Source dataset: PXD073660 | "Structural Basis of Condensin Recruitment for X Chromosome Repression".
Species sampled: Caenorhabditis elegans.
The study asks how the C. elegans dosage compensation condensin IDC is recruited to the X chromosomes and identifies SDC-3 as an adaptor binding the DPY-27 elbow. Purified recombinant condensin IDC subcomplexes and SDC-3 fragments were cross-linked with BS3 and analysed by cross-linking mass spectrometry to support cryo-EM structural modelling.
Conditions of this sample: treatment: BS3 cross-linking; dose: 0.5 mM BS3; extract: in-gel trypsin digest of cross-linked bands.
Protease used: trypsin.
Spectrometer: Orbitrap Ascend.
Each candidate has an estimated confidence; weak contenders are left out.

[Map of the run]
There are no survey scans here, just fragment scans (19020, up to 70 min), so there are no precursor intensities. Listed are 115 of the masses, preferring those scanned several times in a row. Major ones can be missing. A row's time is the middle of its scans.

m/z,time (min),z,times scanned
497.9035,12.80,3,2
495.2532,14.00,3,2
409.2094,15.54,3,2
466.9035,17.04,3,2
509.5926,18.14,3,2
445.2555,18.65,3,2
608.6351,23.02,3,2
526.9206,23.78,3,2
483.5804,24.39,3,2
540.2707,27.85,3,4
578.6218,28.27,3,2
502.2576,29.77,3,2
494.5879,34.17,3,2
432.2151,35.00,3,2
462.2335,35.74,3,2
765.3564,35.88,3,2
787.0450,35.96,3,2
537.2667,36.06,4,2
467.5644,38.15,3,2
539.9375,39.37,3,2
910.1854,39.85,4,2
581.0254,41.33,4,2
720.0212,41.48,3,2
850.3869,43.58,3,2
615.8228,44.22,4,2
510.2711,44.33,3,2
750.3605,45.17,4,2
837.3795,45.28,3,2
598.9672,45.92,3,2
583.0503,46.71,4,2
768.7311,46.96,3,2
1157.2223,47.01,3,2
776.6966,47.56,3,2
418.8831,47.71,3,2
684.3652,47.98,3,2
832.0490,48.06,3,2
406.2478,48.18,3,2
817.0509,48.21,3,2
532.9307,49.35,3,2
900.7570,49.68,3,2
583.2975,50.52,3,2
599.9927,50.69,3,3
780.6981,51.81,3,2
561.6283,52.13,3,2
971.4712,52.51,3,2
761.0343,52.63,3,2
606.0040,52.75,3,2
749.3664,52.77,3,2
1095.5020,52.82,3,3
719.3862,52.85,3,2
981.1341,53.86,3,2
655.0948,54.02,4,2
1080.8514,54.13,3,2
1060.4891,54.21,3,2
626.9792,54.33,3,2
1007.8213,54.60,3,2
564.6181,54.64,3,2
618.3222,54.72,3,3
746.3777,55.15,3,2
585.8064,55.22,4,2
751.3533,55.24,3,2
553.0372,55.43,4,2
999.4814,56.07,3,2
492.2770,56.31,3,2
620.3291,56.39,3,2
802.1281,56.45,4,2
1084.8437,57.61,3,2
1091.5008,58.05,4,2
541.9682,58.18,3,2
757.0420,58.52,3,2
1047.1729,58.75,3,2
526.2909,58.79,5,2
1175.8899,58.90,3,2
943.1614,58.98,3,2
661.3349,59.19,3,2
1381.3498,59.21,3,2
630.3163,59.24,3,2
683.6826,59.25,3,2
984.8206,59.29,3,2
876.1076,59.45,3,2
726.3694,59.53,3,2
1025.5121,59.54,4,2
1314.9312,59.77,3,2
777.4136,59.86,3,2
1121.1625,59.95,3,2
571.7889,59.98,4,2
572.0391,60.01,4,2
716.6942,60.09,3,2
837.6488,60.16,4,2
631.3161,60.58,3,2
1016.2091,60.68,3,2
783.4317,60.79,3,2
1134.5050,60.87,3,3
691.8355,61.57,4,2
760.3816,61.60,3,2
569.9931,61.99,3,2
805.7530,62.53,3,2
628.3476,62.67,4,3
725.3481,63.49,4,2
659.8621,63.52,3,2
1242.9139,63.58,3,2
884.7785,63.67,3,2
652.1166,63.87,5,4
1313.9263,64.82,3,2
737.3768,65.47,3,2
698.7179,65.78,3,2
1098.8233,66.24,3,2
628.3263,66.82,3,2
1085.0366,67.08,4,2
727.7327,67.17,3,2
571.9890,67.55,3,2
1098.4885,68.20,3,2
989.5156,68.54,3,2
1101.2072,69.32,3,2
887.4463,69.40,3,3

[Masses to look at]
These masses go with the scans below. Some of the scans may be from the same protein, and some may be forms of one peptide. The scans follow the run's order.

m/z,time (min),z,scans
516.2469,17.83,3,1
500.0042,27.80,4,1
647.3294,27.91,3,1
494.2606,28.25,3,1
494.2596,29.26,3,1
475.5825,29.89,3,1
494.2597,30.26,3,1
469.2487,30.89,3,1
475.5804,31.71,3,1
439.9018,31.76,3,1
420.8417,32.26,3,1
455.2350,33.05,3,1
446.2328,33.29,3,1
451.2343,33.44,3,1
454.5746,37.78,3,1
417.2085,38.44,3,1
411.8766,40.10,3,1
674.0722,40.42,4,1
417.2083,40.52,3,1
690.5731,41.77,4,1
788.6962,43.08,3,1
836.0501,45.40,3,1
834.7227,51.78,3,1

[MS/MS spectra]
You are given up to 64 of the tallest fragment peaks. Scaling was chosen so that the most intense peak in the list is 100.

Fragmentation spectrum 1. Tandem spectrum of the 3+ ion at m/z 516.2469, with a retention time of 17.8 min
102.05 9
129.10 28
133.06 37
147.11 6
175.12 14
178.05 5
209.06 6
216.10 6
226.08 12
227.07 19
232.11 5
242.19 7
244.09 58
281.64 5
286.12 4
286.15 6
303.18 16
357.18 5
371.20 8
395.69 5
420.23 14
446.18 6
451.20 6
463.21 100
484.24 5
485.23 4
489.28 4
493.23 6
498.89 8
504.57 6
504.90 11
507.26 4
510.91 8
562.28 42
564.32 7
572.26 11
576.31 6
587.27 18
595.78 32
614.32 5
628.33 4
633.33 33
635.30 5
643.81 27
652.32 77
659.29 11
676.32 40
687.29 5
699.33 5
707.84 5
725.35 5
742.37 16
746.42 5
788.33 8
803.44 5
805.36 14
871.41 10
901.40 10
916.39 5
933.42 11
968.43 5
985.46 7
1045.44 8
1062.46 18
Interpretation: DQLKEQENVC[+57.0215]QR, 99%
Protein: Chromosome condensation protein dpy-27 (dpy-27, P48996)
Annotated peaks: 102.05 is imm(E), 175.12 is y1, 216.10 is a2, 226.08 is b2-18, 227.07 is b2-17, 232.11 is y3(2+), 242.19 is LK internal, 244.09 is b2, 281.64 is y4(2+), 286.15 is y2-17, 303.18 is y2, 357.18 is b3, 446.18 is y3-17, 463.21 is y3, 562.28 is y4, 587.27 is y9-17(2+), 595.78 is y9(2+), 614.32 is b5, 643.81 is y10-17(2+), 652.32 is y10(2+), 659.29 is y5-17, 676.32 is y5, 707.84 is y11-17(2+), 725.35 is b6-17, 742.37 is b6, 788.33 is y6-17, 805.36 is y6, 871.41 is b7, 916.39 is y7-17, 933.42 is y7, 968.43 is b8-17, 985.46 is b8, 1045.44 is y8-17, 1062.46 is y8

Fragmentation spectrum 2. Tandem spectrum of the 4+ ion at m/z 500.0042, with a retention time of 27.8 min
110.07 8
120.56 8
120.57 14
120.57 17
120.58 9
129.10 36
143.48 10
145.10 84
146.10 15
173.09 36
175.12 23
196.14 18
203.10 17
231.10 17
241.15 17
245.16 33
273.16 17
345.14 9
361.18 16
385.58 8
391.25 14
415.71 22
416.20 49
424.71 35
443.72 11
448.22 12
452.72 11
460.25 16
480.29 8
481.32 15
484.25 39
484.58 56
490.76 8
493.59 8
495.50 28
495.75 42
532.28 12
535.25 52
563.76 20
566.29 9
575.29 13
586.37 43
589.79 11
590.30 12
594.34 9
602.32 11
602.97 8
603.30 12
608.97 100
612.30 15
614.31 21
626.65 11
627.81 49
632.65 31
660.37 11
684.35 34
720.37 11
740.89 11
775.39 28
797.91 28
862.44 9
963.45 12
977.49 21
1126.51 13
Interpretation: TATENLIKYDQK[+57.0215]SSADR, 90%
Protein: Chromosome condensation protein dpy-27 (dpy-27, P48996)
Annotated peaks: 145.10 is a2, 173.09 is b2, 175.12 is y1, 203.10 is TE-28 internal, 231.10 is TE internal, 345.14 is TEN internal, 361.18 is y3, 415.71 is y7-18(2+), 416.20 is y7-17(2+), 424.71 is y7(2+), 448.22 is y4, 495.50 is parent-18(4+), 495.75 is parent-17(4+), 532.28 is y13(3+), 535.25 is y5, 563.76 is y9(2+), 566.29 is b10-18(2+), 575.29 is b10(2+), 608.97 is y15(3+), 612.30 is b6-18, 627.81 is y10(2+), 632.65 is y16(3+), 684.35 is y11(2+), 720.37 is y6, 740.89 is y12(2+), 775.39 is b13(2+), 797.91 is y13(2+), 862.44 is y14(2+), 963.45 is y8, 1126.51 is y9

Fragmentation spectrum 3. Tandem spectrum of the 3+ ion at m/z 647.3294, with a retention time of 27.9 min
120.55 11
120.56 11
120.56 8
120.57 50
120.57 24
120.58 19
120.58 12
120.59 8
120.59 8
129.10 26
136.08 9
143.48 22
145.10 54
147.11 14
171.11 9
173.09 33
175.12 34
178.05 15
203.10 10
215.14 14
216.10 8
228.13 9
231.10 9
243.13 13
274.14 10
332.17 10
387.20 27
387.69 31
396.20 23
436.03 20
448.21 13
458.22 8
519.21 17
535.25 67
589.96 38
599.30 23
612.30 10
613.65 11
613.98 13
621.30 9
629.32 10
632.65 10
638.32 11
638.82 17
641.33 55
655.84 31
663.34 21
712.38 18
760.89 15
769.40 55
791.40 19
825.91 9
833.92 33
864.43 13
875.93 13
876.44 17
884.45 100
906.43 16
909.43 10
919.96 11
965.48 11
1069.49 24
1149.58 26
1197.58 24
Compared with scan 2, the neutral mass is about 57.02 Da lighter. Recurring here: that scan's b2, y1, y4 and y5. Shifted by that mass, divided by the ion's charge: that scan's y6 to 663.34, y7(2+) to 396.20, y8 to 906.43, y9 to 1069.49, y10(2+) to 599.30.
Interpretation: TATENLIKYDQKSSADR, 99%
Protein: Chromosome condensation protein dpy-27 (dpy-27, P48996)
Annotated peaks: 136.08 is imm(Y), 145.10 is a2, 173.09 is b2, 175.12 is y1, 203.10 is TE-28 internal, 216.10 is y4-17(2+), 228.13 is NL internal, 231.10 is TE internal, 274.14 is b3, 332.17 is y6(2+), 387.20 is y7-18(2+), 387.69 is y7-17(2+), 396.20 is y7(2+), 448.21 is y4, 458.22 is TENL internal, 535.25 is y5, 589.96 is y15(3+), 599.30 is y10(2+), 612.30 is b6-18, 613.65 is y16(3+), 613.98 is y16(3+) iso1, 641.33 is parent-18(3+), 655.84 is y11(2+), 663.34 is y6, 712.38 is y12(2+), 760.89 is y13-17(2+), 769.40 is y13(2+), 791.40 is y7, 833.92 is y14(2+), 875.93 is y15-17(2+), 876.44 is y15-17(2+) iso1, 884.45 is y15(2+), 906.43 is y8, 919.96 is y16(2+), 1069.49 is y9, 1149.58 is b10, 1197.58 is y10

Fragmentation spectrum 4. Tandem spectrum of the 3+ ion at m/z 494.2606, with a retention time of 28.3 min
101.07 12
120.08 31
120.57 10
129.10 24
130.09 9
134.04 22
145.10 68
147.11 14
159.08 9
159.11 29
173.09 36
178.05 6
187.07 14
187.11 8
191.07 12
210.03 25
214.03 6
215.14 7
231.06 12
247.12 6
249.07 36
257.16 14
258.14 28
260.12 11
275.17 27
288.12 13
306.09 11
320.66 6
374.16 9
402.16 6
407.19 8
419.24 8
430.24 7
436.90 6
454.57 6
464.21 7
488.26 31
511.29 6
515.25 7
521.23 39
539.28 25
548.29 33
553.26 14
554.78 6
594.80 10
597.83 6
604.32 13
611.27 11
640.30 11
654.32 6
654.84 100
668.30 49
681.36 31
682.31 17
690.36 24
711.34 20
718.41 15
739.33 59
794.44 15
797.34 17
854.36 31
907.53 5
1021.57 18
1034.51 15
Against scan 3, this peptide measures about 459.21 Da lighter. Shared peaks include that scan's b2. Shifted by that mass, divided by the ion's charge: that scan's y14(2+) to 604.32 (y9(2+) here), y15(2+) to 654.84 (y10(2+) here), y15(3+) to 436.90 (y10(3+) here), y16(2+) to 690.36 (y11(2+) here).
Interpretation: TATE[+57.0215]NLIKYDQK, 90%
Protein: Chromosome condensation protein dpy-27 (dpy-27, P48996)
Annotated peaks: 101.07 is imm(Q), 129.10 is y1-18, 130.09 is y1-17, 145.10 is a2, 147.11 is y1, 173.09 is b2, 257.16 is y2-18, 258.14 is y2-17, 275.17 is y2, 402.16 is TE[+57.0215]N internal, 407.19 is KYD internal, 436.90 is y10(3+), 488.26 is parent-18(3+), 511.29 is y8(2+), 515.25 is TE[+57.0215]NL internal, 553.26 is y4, 594.80 is b10-18(2+), 604.32 is y9(2+), 654.84 is y10(2+), 681.36 is y5, 690.36 is y11(2+), 794.44 is y6, 907.53 is y7, 1021.57 is y8

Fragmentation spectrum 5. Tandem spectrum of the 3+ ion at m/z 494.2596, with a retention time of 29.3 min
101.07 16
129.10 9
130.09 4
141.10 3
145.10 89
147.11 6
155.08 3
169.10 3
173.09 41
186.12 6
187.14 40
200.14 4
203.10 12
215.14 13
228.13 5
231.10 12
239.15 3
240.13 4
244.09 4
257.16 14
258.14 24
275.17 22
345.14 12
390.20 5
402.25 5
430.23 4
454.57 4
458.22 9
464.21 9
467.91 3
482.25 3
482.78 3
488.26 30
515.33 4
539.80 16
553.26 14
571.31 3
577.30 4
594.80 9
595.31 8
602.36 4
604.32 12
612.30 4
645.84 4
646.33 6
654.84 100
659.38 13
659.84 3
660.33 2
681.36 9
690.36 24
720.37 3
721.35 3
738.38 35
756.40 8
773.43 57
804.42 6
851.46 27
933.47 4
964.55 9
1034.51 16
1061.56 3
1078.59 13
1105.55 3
Same precursor as scan 4. A modification may sit on another residue here, which would move the fragments between the two sites. Shared peaks include that scan's b2, y1, y2, y4, y9(2+), y10(2+) and y11(2+).
Interpretation: TATENLIK[+57.0215]YDQK, 90%
Protein: Chromosome condensation protein dpy-27 (dpy-27, P48996)
Annotated peaks: 101.07 is imm(Q), 129.10 is y1-18, 130.09 is y1-17, 145.10 is a2, 147.11 is y1, 155.08 is b2-18, 173.09 is b2, 200.14 is NL-28 internal, 203.10 is TE-28 internal, 228.13 is NL internal, 231.10 is TE internal, 244.09 is EN internal, 257.16 is y2-18, 258.14 is y2-17, 275.17 is y2, 345.14 is TEN internal, 390.20 is y3, 458.22 is TENL internal, 464.21 is K[+57.0215]YD internal, 482.78 is y7(2+), 488.26 is parent-18(3+), 539.80 is y8(2+), 553.26 is y4, 577.30 is IK[+57.0215]YD internal, 594.80 is b10-18(2+), 595.31 is y9-18(2+), 604.32 is y9(2+), 612.30 is b6-18, 645.84 is y10-18(2+), 646.33 is y10-17(2+), 654.84 is y10(2+), 681.36 is y11-18(2+), 690.36 is y11(2+), 720.37 is y5-18, 721.35 is y5-17, 738.38 is y5, 851.46 is y6, 964.55 is y7, 1061.56 is y8-17, 1078.59 is y8

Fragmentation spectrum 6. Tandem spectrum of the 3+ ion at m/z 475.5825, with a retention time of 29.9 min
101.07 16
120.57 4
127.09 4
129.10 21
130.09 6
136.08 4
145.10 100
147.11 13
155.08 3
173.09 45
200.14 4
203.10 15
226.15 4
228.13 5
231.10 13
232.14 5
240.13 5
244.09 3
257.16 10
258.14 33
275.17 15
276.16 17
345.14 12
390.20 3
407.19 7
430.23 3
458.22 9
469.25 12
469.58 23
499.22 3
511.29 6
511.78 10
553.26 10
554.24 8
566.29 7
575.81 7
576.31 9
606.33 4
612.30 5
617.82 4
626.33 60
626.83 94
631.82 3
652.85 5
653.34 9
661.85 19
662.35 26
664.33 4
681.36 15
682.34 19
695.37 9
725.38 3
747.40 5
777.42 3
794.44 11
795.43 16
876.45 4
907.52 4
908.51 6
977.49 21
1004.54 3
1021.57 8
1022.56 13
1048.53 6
Interpretation: TATENLIKYDQK via the M+1 peak, 40%; or TATENLIKYDQ[+0.9840]K, 15%; or something unlisted, 45%
Protein: Chromosome condensation protein dpy-27 (dpy-27, P48996), if the peptide is right
Annotated peaks under the best match: 101.07 is imm(Q), 129.10 is y1-18, 130.09 is y1-17, 136.08 is imm(Y), 145.10 is a2, 147.11 is y1, 155.08 is b2-18, 173.09 is b2, 200.14 is NL-28 internal, 203.10 is TE-28 internal, 228.13 is NL internal, 231.10 is TE internal, 244.09 is EN internal, 257.16 is y2-18, 258.14 is y2-17, 275.17 is y2, 345.14 is TEN internal, 390.20 is y3, 407.19 is KYD internal, 458.22 is TENL internal, 469.25 is parent-18(3+), 469.58 is parent-17(3+), 499.22 is b5-18, 511.29 is y8(2+), 553.26 is y4, 566.29 is b10-18(2+), 575.81 is y9(2+), 576.31 is y9(2+) iso1, 612.30 is b6-18, 617.82 is y10-17(2+), 626.33 is y10(2+), 652.85 is y11-18(2+), 653.34 is y11-17(2+), 661.85 is y11(2+), 662.35 is y11(2+) iso1, 664.33 is y5-17, 681.36 is y5, 725.38 is b7-18, 777.42 is y6-17, 794.44 is y6, 907.52 is y7, 1004.54 is y8-17, 1021.57 is y8

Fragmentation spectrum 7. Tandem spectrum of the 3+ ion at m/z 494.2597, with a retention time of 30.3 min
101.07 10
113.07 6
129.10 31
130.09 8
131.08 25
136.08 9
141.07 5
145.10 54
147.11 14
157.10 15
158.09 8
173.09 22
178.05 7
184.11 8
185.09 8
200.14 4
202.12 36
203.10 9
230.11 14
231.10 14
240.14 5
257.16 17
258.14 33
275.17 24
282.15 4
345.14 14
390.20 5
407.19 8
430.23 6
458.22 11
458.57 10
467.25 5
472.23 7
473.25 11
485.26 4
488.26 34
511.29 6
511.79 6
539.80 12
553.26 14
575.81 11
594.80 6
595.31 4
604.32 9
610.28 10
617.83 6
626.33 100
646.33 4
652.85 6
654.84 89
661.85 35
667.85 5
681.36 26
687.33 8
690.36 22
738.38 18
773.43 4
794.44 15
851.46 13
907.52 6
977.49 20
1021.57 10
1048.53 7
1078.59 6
Interpretation: [+57.0215]-TATENLIKYDQK, 50%; or TATE[+57.0215]NLIKYDQK, 10%; or something unlisted, 40%
Protein: Chromosome condensation protein dpy-27 (dpy-27, P48996), if the peptide is right
Annotated peaks under the best match: 101.07 is imm(Q), 129.10 is y1-18, 130.09 is y1-17, 131.08 is a1, 136.08 is imm(Y), 145.10 is AT-28 internal, 147.11 is y1, 173.09 is AT internal, 202.12 is a2, 203.10 is TE-28 internal, 230.11 is b2, 231.10 is TE internal, 257.16 is y2-18, 258.14 is y2-17, 275.17 is y2, 345.14 is TEN internal, 390.20 is y3, 407.19 is KYD internal, 458.22 is TENL internal, 488.26 is parent-18(3+), 511.29 is y8(2+), 511.79 is y8(2+) iso1, 553.26 is y4, 575.81 is y9(2+), 594.80 is b10-18(2+), 617.83 is y10-17(2+), 626.33 is y10(2+), 652.85 is y11-18(2+), 661.85 is y11(2+), 681.36 is y5, 687.33 is b6, 794.44 is y6, 907.52 is y7, 1021.57 is y8

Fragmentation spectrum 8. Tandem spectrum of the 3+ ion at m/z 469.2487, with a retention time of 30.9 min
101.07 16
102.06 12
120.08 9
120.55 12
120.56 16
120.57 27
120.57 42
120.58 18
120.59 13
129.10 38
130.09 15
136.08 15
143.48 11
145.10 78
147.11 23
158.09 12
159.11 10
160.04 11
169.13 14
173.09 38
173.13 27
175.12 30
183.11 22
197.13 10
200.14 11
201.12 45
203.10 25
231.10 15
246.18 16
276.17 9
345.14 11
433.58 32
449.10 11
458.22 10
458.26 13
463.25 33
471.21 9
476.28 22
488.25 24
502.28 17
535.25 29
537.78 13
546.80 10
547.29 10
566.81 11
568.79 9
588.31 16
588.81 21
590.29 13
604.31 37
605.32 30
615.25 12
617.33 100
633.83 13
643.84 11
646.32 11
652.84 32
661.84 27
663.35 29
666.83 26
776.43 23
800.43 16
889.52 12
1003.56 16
Relative to scan 5, the neutral mass is about 75.03 Da lighter. Shared peaks include that scan's b2 and y1. Shifted by that mass, divided by the ion's charge: that scan's y5 to 663.35, y6 to 776.43, y7 to 889.52, y8 to 1003.56, y8(2+) to 502.28.
Interpretation: TATENLIKYD[-18.0106]QK, 85%; or something unlisted, 15%
Protein: Chromosome condensation protein dpy-27 (dpy-27, P48996)
Annotated peaks: 101.07 is imm(Q), 102.06 is imm(E), 129.10 is y1-18, 130.09 is y1-17, 136.08 is imm(Y), 145.10 is a2, 147.11 is y1, 173.09 is b2, 345.14 is TEN internal, 458.22 is TENL internal, 463.25 is parent-18(3+), 502.28 is y8(2+), 535.25 is y4, 566.81 is y9(2+), 617.33 is y10(2+), 643.84 is y11-18(2+), 646.32 is y5-17, 652.84 is y11(2+), 663.35 is y5, 776.43 is y6, 889.52 is y7, 1003.56 is y8

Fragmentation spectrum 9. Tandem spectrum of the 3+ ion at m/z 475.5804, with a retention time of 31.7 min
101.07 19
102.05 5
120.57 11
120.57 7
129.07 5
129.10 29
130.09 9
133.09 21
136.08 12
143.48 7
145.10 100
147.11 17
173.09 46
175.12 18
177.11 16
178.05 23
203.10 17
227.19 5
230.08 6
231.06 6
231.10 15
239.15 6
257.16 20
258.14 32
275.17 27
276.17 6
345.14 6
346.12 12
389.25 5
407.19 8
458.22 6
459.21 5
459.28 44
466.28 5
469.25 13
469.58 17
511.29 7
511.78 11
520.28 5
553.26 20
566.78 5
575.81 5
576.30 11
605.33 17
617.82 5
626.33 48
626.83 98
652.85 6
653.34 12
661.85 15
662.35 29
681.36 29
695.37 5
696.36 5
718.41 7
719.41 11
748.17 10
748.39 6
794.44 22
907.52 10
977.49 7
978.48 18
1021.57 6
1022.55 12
Relative to scan 5, this peptide measures about 56.04 Da lighter. The peaks in common include scan 5's b2, y1, y2 and y4. Moved by the same mass, divided by the ion's charge: scan 5's y8 to 1022.55, y8(2+) to 511.78, y9(2+) to 576.30, y10(2+) to 626.83, y11(2+) to 662.35.
Interpretation: TATEN[+0.9840]LIKYDQK, 90%
Protein: Chromosome condensation protein dpy-27 (dpy-27, P48996)
Annotated peaks: 101.07 is imm(Q), 102.05 is imm(E), 129.10 is y1-18, 130.09 is y1-17, 136.08 is imm(Y), 145.10 is a2, 147.11 is y1, 173.09 is b2, 203.10 is TE-28 internal, 231.10 is TE internal, 257.16 is y2-18, 258.14 is y2-17, 275.17 is y2, 346.12 is TEN[+0.9840] internal, 407.19 is KYD internal, 469.58 is parent-18(3+), 511.78 is y8(2+), 520.28 is IKYD internal, 553.26 is y4, 566.78 is b10-18(2+), 576.30 is y9(2+), 617.82 is y10-18(2+), 626.83 is y10(2+), 653.34 is y11-18(2+), 662.35 is y11(2+), 681.36 is y5, 794.44 is y6, 907.52 is y7, 1022.55 is y8

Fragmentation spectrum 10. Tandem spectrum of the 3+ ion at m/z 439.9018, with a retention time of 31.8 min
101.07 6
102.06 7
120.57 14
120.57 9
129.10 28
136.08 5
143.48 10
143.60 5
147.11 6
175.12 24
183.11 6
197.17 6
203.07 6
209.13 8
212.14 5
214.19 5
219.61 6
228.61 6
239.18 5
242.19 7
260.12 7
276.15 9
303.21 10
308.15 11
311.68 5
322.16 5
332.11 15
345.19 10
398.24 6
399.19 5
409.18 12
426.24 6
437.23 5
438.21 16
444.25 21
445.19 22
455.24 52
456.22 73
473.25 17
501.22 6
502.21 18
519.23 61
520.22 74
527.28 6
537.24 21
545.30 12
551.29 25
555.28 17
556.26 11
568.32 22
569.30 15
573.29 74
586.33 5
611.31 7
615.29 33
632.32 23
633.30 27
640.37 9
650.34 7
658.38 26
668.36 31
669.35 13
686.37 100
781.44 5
Interpretation: unassigned

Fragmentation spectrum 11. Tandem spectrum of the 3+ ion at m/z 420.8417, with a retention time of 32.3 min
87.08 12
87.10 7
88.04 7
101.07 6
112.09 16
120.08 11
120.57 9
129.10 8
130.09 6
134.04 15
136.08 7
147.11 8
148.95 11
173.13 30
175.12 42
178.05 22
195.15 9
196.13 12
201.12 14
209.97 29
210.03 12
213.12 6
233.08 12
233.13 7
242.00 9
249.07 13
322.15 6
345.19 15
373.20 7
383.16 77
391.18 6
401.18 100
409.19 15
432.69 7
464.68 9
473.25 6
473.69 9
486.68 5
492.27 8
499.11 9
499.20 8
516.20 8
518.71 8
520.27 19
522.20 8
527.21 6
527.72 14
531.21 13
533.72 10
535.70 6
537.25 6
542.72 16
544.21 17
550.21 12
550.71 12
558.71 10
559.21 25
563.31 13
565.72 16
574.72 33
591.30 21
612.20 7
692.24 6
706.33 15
Interpretation: LSDELLQSM[+15.9949]R, carrying an iron(III) ion in place of three protons (+52.911 Da) at an undetermined site, 40%; or something unlisted, 60%
Protein: Chromosome condensation protein dpy-27 (dpy-27, P48996), if the peptide is right
Annotated peaks: 101.07 is imm(Q), 112.09 is imm(R-17), 173.13 is a2, 175.12 is y1, 201.12 is b2, 322.15 is y2, 345.19 is y3-64, 391.18 is y3-18, 409.19 is y3, 473.25 is y4-64, 537.25 is y4

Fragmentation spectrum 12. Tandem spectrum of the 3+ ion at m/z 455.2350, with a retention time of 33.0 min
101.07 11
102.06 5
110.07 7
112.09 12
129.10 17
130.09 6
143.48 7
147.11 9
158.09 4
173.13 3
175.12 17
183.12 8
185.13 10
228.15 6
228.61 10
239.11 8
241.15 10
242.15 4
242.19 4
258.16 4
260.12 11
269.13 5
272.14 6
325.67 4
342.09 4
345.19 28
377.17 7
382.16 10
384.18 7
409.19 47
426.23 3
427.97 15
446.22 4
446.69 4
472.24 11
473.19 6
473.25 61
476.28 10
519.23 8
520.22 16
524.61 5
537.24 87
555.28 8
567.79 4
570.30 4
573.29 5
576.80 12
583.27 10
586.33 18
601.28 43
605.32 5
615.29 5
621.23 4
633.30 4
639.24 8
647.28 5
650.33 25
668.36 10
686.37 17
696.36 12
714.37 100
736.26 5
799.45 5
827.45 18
Interpretation: KLS[+27.9949]DELLQSM[+15.9949]R, 85%; or something unlisted, 15%
Protein: Chromosome condensation protein dpy-27 (dpy-27, P48996)
Annotated peaks: 101.07 is imm(Q), 102.06 is imm(E), 112.09 is imm(R-17), 158.09 is y1-17, 175.12 is y1, 242.15 is LQ internal, 242.19 is b2, 258.16 is y2-64, 260.12 is y4-18(2+), 269.13 is y4(2+), 325.67 is y5(2+), 345.19 is y3-64, 409.19 is y3, 472.24 is b4, 473.19 is LS[+27.9949]DE internal, 473.25 is y4-64, 519.23 is y4-18, 520.22 is y4-17, 537.24 is y4, 573.29 is a5, 583.27 is b5-18, 586.33 is y5-64, 601.28 is b5, 633.30 is y5-17, 650.33 is y5, 686.37 is a6, 696.36 is b6-18, 714.37 is b6, 799.45 is a7, 827.45 is b7

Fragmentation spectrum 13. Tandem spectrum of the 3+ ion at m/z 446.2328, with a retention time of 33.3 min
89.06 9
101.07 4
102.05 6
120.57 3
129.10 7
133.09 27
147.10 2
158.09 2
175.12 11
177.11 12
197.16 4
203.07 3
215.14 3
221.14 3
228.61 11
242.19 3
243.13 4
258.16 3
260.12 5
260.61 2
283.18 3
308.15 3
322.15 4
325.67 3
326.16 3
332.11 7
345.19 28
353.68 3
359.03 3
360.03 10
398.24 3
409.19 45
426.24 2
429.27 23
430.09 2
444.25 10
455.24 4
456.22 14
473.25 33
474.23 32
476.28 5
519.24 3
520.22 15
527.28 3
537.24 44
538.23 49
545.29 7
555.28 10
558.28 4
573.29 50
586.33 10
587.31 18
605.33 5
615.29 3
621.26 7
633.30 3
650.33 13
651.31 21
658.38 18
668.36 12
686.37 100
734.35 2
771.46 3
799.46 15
Interpretation: KLSDELLQSM[+15.9949]R via the M+1 peak, 85%; or something unlisted, 15%
Protein: Chromosome condensation protein dpy-27 (dpy-27, P48996)
Annotated peaks: 101.07 is imm(Q), 102.05 is imm(E), 158.09 is y1-17, 175.12 is y1, 203.07 is SD internal, 215.14 is EL-28 internal, 242.19 is b2, 243.13 is EL internal, 258.16 is y2-64, 260.12 is y4-18(2+), 260.61 is y4-17(2+), 322.15 is y2, 325.67 is y5(2+), 332.11 is SDE internal, 345.19 is y3-64, 409.19 is y3, 426.24 is b4-18, 444.25 is b4, 473.25 is y4-64, 519.24 is y4-18, 520.22 is y4-17, 537.24 is y4, 545.29 is a5, 555.28 is b5-18, 573.29 is b5, 586.33 is y5-64, 633.30 is y5-17, 650.33 is y5, 658.38 is a6, 668.36 is b6-18, 686.37 is b6, 771.46 is a7, 799.46 is b7

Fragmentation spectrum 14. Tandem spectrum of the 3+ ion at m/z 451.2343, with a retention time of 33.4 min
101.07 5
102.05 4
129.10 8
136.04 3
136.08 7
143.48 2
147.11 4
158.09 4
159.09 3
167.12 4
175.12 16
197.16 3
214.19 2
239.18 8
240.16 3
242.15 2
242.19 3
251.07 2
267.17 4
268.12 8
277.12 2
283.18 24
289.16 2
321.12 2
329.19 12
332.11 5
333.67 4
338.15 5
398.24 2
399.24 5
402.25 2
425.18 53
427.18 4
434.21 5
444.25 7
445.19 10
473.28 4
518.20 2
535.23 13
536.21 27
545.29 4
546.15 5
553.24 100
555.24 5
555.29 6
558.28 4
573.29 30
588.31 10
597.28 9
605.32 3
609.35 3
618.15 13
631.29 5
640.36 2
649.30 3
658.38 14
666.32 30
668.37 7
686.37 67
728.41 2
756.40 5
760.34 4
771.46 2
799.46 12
Interpretation: KLSDELLQSM[+31.9898]R, 90%
Protein: Chromosome condensation protein dpy-27 (dpy-27, P48996)
Annotated peaks: 101.07 is imm(Q), 102.05 is imm(E), 158.09 is y1-17, 175.12 is y1, 214.19 is a2, 242.15 is LQ internal, 242.19 is b2, 251.07 is SM[+31.9898] internal, 268.12 is y4-18(2+), 277.12 is y4(2+), 321.12 is y2-17, 332.11 is SDE internal, 333.67 is y5(2+), 338.15 is y2, 425.18 is y3, 444.25 is b4, 445.19 is LSDE internal, 535.23 is y4-18, 536.21 is y4-17, 545.29 is a5, 553.24 is y4, 573.29 is b5, 649.30 is y5-17, 658.38 is a6, 666.32 is y5, 686.37 is b6, 771.46 is a7, 799.46 is b7

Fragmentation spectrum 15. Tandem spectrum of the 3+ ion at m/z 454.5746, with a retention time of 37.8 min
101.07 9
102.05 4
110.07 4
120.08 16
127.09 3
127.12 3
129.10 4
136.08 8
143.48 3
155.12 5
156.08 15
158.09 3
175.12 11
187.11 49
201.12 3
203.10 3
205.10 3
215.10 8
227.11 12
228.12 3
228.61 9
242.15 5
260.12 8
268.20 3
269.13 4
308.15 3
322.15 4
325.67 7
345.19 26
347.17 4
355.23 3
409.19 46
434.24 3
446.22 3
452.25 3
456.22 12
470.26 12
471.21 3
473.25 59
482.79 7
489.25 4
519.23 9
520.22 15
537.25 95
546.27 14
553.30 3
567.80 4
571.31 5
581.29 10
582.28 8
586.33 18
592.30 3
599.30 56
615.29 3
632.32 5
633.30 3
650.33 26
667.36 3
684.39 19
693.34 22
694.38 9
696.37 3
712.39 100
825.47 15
Against scan 12, this peptide measures about 1.98 Da lighter. Recurring here: that scan's y1, y3, y4, y4(2+), y5 and y5(2+). Moved by the same mass: that scan's b4 to 470.26, b5 to 599.30, b6 to 712.39, b7 to 825.47.
Interpretation: [+26.0157]-KLSDELLQSM[+15.9949]R, 90%
Protein: Chromosome condensation protein dpy-27 (dpy-27, P48996)
Annotated peaks: 101.07 is imm(Q), 102.05 is imm(E), 127.12 is a1, 155.12 is b1, 158.09 is y1-17, 175.12 is y1, 201.12 is LS internal, 205.10 is y3(2+), 242.15 is LQ internal, 260.12 is y4-18(2+), 268.20 is b2, 269.13 is y4(2+), 322.15 is y2, 325.67 is y5(2+), 345.19 is y3-64, 355.23 is b3, 409.19 is y3, 452.25 is b4-18, 470.26 is b4, 473.25 is y4-64, 519.23 is y4-18, 520.22 is y4-17, 537.25 is y4, 571.31 is a5, 581.29 is b5-18, 582.28 is b5-17, 586.33 is y5-64, 599.30 is b5, 632.32 is y5-18, 633.30 is y5-17, 650.33 is y5, 684.39 is a6, 694.38 is b6-18, 712.39 is b6, 825.47 is b7

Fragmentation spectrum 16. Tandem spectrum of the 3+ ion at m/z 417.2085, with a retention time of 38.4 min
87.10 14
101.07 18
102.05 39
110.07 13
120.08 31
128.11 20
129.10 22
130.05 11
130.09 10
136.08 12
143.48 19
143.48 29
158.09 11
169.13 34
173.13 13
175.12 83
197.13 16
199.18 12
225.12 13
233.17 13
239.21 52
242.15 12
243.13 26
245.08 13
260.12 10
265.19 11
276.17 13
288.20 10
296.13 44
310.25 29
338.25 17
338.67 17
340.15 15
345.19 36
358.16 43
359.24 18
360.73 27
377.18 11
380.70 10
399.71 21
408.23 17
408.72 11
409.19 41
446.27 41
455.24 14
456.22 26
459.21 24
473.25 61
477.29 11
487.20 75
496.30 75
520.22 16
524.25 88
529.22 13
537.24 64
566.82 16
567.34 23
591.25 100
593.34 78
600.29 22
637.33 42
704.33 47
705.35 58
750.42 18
Relative to scan 15, the neutral mass is about 112.10 Da lighter. Shared peaks include scan 15's y1, y3 and y4. Shifted by that mass: that scan's b3 to 243.13 (b2 here), b4 to 358.16 (b3 here), b5 to 487.20 (b4 here), b6 to 600.29 (b5 here).
Interpretation: [+42.0106]-LSDELLQSM[+15.9949]R, 85%; or something unlisted, 15%
Protein: Chromosome condensation protein dpy-27 (dpy-27, P48996)
Annotated peaks: 101.07 is imm(Q), 102.05 is imm(E), 128.11 is a1, 158.09 is y1-17, 175.12 is y1, 225.12 is b2-18, 243.13 is b2, 260.12 is y4-18(2+), 340.15 is b3-18, 345.19 is y3-64, 358.16 is b3, 409.19 is y3, 459.21 is a4, 473.25 is y4-64, 487.20 is b4, 520.22 is y4-17, 537.24 is y4, 600.29 is b5

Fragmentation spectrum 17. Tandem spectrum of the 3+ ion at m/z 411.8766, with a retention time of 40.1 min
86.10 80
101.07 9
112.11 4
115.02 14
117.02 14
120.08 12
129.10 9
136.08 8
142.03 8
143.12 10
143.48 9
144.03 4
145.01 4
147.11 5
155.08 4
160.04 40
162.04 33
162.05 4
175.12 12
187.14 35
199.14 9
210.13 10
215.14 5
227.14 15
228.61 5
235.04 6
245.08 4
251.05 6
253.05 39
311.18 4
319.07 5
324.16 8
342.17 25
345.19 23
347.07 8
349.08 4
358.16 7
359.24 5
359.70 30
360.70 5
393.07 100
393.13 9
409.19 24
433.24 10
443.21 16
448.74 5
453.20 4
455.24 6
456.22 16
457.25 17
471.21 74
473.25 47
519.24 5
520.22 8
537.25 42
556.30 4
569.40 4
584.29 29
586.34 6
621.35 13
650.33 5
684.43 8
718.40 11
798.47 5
Relative to scan 15, this peptide measures about 128.09 Da lighter. Shared peaks include scan 15's y1, y3, y4 and y5. Moved by the same mass: that scan's b3 to 227.14 (b2 here), b4 to 342.17 (b3 here), b5 to 471.21 (b4 here), b6 to 584.29 (b5 here).
Interpretation: [+26.0157]-LSDELLQSM[+15.9949]R, 85%; or something unlisted, 15%
Protein: Chromosome condensation protein dpy-27 (dpy-27, P48996)
Annotated peaks: 86.10 is imm(L/I), 101.07 is imm(Q), 112.11 is a1, 175.12 is y1, 199.14 is a2, 227.14 is b2, 324.16 is b3-18, 342.17 is b3, 345.19 is y3-64, 358.16 is DEL internal, 409.19 is y3, 443.21 is a4, 453.20 is b4-18, 471.21 is b4, 473.25 is y4-64, 519.24 is y4-18, 520.22 is y4-17, 537.25 is y4, 556.30 is a5, 584.29 is b5, 650.33 is y5

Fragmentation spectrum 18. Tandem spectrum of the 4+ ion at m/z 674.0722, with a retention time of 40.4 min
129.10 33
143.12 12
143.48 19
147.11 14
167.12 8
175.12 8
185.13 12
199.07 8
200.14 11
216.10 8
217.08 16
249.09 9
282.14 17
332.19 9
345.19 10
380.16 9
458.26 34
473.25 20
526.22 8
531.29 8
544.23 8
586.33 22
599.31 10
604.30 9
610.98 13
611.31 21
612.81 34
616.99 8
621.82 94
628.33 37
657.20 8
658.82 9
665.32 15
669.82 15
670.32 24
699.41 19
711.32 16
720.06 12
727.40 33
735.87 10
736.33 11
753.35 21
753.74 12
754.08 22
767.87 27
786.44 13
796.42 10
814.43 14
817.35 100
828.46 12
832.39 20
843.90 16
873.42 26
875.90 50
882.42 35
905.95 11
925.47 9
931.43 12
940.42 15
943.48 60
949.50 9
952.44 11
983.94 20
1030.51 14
Interpretation: AKAELDVSESELKDMT[-18.0106]IMMEQGQK, 15%; or AKAELDVSESELKD[-18.0106]MTIMMEQGQK, 10%; or AKAELDVSESELKDMTIMME[-18.0106]QGQK, 5%; or something unlisted, 70%
Protein: Chromosome condensation protein dpy-27 (dpy-27, P48996), if the peptide is right
Annotated peaks under the best match: 129.10 is y1-18, 147.11 is y1, 200.14 is b2, 332.19 is y3, 458.26 is SELK internal, 611.31 is b6-17, 628.33 is b6, 669.82 is parent-17(4+), 711.32 is y12(2+), 727.40 is b7, 767.87 is y13(2+), 786.44 is a8, 796.42 is b8-18, 814.43 is b8, 832.39 is y14(2+), 875.90 is y15(2+), 925.47 is b9-18, 931.43 is y16-18(2+), 940.42 is y16(2+), 943.48 is b9, 983.94 is y17(2+), 1030.51 is b10

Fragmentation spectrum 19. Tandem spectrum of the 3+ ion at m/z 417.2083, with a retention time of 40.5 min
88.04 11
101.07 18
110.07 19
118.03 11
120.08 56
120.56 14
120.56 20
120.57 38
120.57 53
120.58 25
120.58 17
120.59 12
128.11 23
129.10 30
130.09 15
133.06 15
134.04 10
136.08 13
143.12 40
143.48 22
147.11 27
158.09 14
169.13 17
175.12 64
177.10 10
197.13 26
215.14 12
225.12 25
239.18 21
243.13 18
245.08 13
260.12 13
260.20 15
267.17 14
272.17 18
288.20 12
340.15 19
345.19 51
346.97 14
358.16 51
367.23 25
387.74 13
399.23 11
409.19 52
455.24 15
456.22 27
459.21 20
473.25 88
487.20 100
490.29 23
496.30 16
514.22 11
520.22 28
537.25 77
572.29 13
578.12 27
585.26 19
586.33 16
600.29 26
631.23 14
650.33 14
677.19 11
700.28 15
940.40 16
Same precursor as scan 16, but 2 min later. The peaks in common include scan 16's b2, b3, b4, b5, y1, y3 and y4.
Interpretation: [+42.0106]-LSDELLQSM[+15.9949]R, 90%
Protein: Chromosome condensation protein dpy-27 (dpy-27, P48996)
Annotated peaks: 88.04 is imm(D), 101.07 is imm(Q), 128.11 is a1, 158.09 is y1-17, 175.12 is y1, 215.14 is a2, 225.12 is b2-18, 243.13 is b2, 260.12 is y4-18(2+), 340.15 is b3-18, 345.19 is y3-64, 358.16 is b3, 409.19 is y3, 459.21 is a4, 473.25 is y4-64, 487.20 is b4, 520.22 is y4-17, 537.25 is y4, 572.29 is a5, 586.33 is y5-64, 600.29 is b5, 650.33 is y5

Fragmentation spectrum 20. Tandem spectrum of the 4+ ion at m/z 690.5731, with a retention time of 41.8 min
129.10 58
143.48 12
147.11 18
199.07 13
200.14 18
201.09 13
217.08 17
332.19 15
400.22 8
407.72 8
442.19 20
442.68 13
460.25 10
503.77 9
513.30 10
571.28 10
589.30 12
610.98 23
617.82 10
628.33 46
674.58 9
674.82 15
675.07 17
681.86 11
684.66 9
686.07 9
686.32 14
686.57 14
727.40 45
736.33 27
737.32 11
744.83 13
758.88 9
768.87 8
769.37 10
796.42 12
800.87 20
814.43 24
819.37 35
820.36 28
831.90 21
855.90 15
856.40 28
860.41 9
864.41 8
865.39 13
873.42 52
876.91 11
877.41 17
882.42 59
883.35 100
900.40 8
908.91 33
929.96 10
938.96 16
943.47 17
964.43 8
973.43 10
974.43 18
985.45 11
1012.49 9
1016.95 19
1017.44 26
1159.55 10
Interpretation: AKAELDVSESELKDM[+15.9949]TIMM[+31.9898]EQGQK, 60%; or AKAELDVSESELKDM[+15.9949]TIM[+31.9898]MEQGQK, 30%
Protein: Chromosome condensation protein dpy-27 (dpy-27, P48996)
Annotated peaks under the best match: 129.10 is y1-18, 147.11 is y1, 199.07 is SE-18 internal, 200.14 is b2, 201.09 is AE internal, 217.08 is SE internal, 332.19 is y3, 400.22 is b4, 407.72 is b8(2+), 442.19 is y7(2+), 460.25 is y4, 513.30 is b5, 589.30 is y5, 628.33 is b6, 674.58 is parent-64(4+), 674.82 is parent-64(4+) iso1, 675.07 is parent-64(4+) iso2, 686.07 is parent-18(4+), 686.32 is parent-17(4+), 686.57 is parent-17(4+) iso1, 727.40 is b7, 768.87 is y13-64(2+), 769.37 is y13-64(2+) iso1, 796.42 is b8-18, 800.87 is y13(2+), 814.43 is b8, 831.90 is b15(2+), 865.39 is y14(2+), 873.42 is b16-18(2+), 876.91 is y15-64(2+), 877.41 is y15-64(2+) iso1, 882.42 is b16(2+), 900.40 is y15-17(2+), 908.91 is y15(2+), 929.96 is b17-18(2+), 938.96 is b17(2+), 943.47 is b9, 964.43 is y16-18(2+), 973.43 is y16(2+), 1012.49 is b10-18, 1016.95 is y17(2+), 1017.44 is y17(2+) iso1, 1159.55 is b11

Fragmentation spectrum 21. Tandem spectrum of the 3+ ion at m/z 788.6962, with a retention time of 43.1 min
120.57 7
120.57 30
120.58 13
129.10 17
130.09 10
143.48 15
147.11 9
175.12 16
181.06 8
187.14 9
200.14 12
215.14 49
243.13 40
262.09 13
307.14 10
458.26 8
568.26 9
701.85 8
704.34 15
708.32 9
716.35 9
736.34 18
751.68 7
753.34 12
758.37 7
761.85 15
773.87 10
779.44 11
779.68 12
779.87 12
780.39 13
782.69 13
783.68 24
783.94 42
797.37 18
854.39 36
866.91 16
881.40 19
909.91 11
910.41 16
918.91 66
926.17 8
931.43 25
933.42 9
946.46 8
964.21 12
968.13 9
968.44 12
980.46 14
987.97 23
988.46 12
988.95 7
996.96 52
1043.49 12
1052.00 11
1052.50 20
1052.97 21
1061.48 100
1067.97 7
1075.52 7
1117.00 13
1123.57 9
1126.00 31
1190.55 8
Interpretation: NM[+15.9949]QLEWDQLKEQENVC[+57.0215]QR, 99%
Protein: Chromosome condensation protein dpy-27 (dpy-27, P48996)
Annotated peaks: 175.12 is y1, 262.09 is b2, 716.35 is y11(2+), 773.87 is y12(2+), 782.69 is parent-18(3+), 866.91 is y13(2+), 931.43 is y14(2+), 933.42 is y7, 987.97 is y15(2+), 1043.49 is y16-17(2+), 1052.00 is y16(2+), 1052.50 is y16(2+) iso1, 1117.00 is y17-17(2+)

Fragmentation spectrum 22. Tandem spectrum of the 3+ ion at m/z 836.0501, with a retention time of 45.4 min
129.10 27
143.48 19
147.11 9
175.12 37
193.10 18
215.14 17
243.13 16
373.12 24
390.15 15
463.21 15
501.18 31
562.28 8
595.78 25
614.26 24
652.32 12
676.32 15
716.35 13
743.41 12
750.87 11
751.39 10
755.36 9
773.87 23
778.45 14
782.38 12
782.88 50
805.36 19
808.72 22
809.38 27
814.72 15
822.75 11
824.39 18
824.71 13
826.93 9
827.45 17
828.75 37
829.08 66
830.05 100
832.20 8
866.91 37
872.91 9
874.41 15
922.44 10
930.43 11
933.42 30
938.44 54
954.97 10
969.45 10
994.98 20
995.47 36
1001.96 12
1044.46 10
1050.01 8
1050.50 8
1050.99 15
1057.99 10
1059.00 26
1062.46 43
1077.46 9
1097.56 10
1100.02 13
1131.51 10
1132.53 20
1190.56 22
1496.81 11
Against scan 21, this peptide measures about 142.06 Da heavier. The peaks in common include scan 21's y1, y7, y11(2+), y12(2+) and y13(2+). Shifted by that mass, divided by the ion's charge: scan 21's y15(2+) to 1059.00 (y16(2+) here).
Interpretation: QNM[+15.9949]QLE[+14.0157]WDQLKEQENVC[+57.0215]QR, 90%
Protein: Chromosome condensation protein dpy-27 (dpy-27, P48996)
Annotated peaks: 175.12 is y1, 373.12 is b3-17, 390.15 is b3, 463.21 is y3, 501.18 is b4-17, 562.28 is y4, 595.78 is y9(2+), 614.26 is b5-17, 652.32 is y10(2+), 676.32 is y5, 716.35 is y11(2+), 773.87 is y12(2+), 805.36 is y6, 814.72 is parent-64(3+), 830.05 is parent-18(3+), 866.91 is y13(2+), 933.42 is y7, 938.44 is y14(2+), 994.98 is y15(2+), 1044.46 is y8-18, 1050.01 is y16-18(2+), 1050.50 is y16-17(2+), 1050.99 is y16-17(2+) iso1, 1059.00 is y16(2+), 1062.46 is y8, 1132.53 is y17(2+), 1190.56 is y9

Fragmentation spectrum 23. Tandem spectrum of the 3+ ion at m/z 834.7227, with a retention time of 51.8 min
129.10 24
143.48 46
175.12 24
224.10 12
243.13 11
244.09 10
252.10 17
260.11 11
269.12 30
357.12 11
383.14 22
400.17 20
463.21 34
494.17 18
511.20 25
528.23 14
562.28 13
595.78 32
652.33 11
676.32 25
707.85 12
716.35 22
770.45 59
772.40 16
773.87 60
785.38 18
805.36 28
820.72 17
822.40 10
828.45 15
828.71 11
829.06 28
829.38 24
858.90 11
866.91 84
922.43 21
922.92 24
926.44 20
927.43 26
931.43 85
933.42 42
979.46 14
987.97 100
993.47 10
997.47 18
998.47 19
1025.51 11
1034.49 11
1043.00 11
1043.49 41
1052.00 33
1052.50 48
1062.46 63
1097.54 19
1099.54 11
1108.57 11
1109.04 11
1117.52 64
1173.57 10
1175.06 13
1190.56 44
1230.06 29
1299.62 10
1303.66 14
Relative to scan 1, the neutral mass is about 955.43 Da heavier. Recurring here: that scan's y3, y4, y5, y6, y7, y8, y9(2+) and y10(2+).
Interpretation: [+26.0157]-QNMQLEWDQLKEQENVC[+57.0215]QR, 60%; or something unlisted, 40%
Protein: Chromosome condensation protein dpy-27 (dpy-27, P48996), if the peptide is right
Annotated peaks: 175.12 is y1, 243.13 is LE internal, 244.09 is DQ internal, 252.10 is b2-17, 260.11 is MQ internal, 269.12 is b2, 383.14 is b3-17, 400.17 is b3, 463.21 is y3, 511.20 is b4-17, 528.23 is b4, 562.28 is y4, 595.78 is y9(2+), 652.33 is y10(2+), 676.32 is y5, 707.85 is y11-17(2+), 716.35 is y11(2+), 773.87 is y12(2+), 805.36 is y6, 828.71 is parent-18(3+), 866.91 is y13(2+), 922.43 is y14-18(2+), 922.92 is y14-17(2+), 931.43 is y14(2+), 933.42 is y7, 979.46 is y15-17(2+), 987.97 is y15(2+), 1043.00 is y16-18(2+), 1043.49 is y16-17(2+), 1052.00 is y16(2+), 1052.50 is y16(2+) iso1, 1062.46 is y8, 1117.52 is y17(2+), 1190.56 is y9, 1303.66 is y10

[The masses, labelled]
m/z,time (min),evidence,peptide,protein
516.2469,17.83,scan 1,DQLKEQENVC[+57.0215]QR,dpy-27
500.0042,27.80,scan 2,TATENLIKYDQK[+57.0215]SSADR,dpy-27
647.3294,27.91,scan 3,TATENLIKYDQKSSADR,dpy-27
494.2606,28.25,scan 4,TATE[+57.0215]NLIKYDQK,dpy-27
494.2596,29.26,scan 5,TATENLIK[+57.0215]YDQK,dpy-27
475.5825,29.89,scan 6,TATENLIKYDQK via the M+1 peak (only a guess),"dpy-27, if the peptide is right"
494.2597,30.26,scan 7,[+57.0215]-TATENLIKYDQK (only a guess),"dpy-27, if the peptide is right"
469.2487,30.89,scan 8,TATENLIKYD[-18.0106]QK,dpy-27
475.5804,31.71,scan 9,TATEN[+0.9840]LIKYDQK,dpy-27
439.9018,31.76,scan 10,unassigned,-
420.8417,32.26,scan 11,LSDELLQSM[+15.9949]R + an iron(III) ion in place of three protons (+52.911 Da) (site open) (only a guess),"dpy-27, if the peptide is right"
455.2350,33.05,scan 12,KLS[+27.9949]DELLQSM[+15.9949]R,dpy-27
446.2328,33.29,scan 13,KLSDELLQSM[+15.9949]R via the M+1 peak,dpy-27
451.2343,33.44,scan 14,KLSDELLQSM[+31.9898]R,dpy-27
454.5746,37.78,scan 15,[+26.0157]-KLSDELLQSM[+15.9949]R,dpy-27
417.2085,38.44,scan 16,[+42.0106]-LSDELLQSM[+15.9949]R,dpy-27
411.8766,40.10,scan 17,[+26.0157]-LSDELLQSM[+15.9949]R,dpy-27
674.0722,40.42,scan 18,AKAELDVSESELKDMT[-18.0106]IMMEQGQK (only a guess),"dpy-27, if the peptide is right"
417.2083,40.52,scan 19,[+42.0106]-LSDELLQSM[+15.9949]R,dpy-27
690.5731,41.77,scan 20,AKAELDVSESELKDM[+15.9949]TIMM[+31.9898]EQGQK (site uncertain),dpy-27
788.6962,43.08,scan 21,NM[+15.9949]QLEWDQLKEQENVC[+57.0215]QR,dpy-27
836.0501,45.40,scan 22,QNM[+15.9949]QLE[+14.0157]WDQLKEQENVC[+57.0215]QR,dpy-27
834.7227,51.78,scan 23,[+26.0157]-QNMQLEWDQLKEQENVC[+57.0215]QR (uncertain),"dpy-27, if the peptide is right"

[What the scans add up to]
- Scans 1, 2, 3, 4, 5, 8, 9, 12, 13, 14, 15, 16, 17, 19, 20, 21 and 22: 8 peptides of Chromosome condensation protein dpy-27 (dpy-27, P48996). These scans cover residues 449-484 and 493-527 of its 1469 residues. Scans 6, 7, 11, 18 and 23 may belong here too.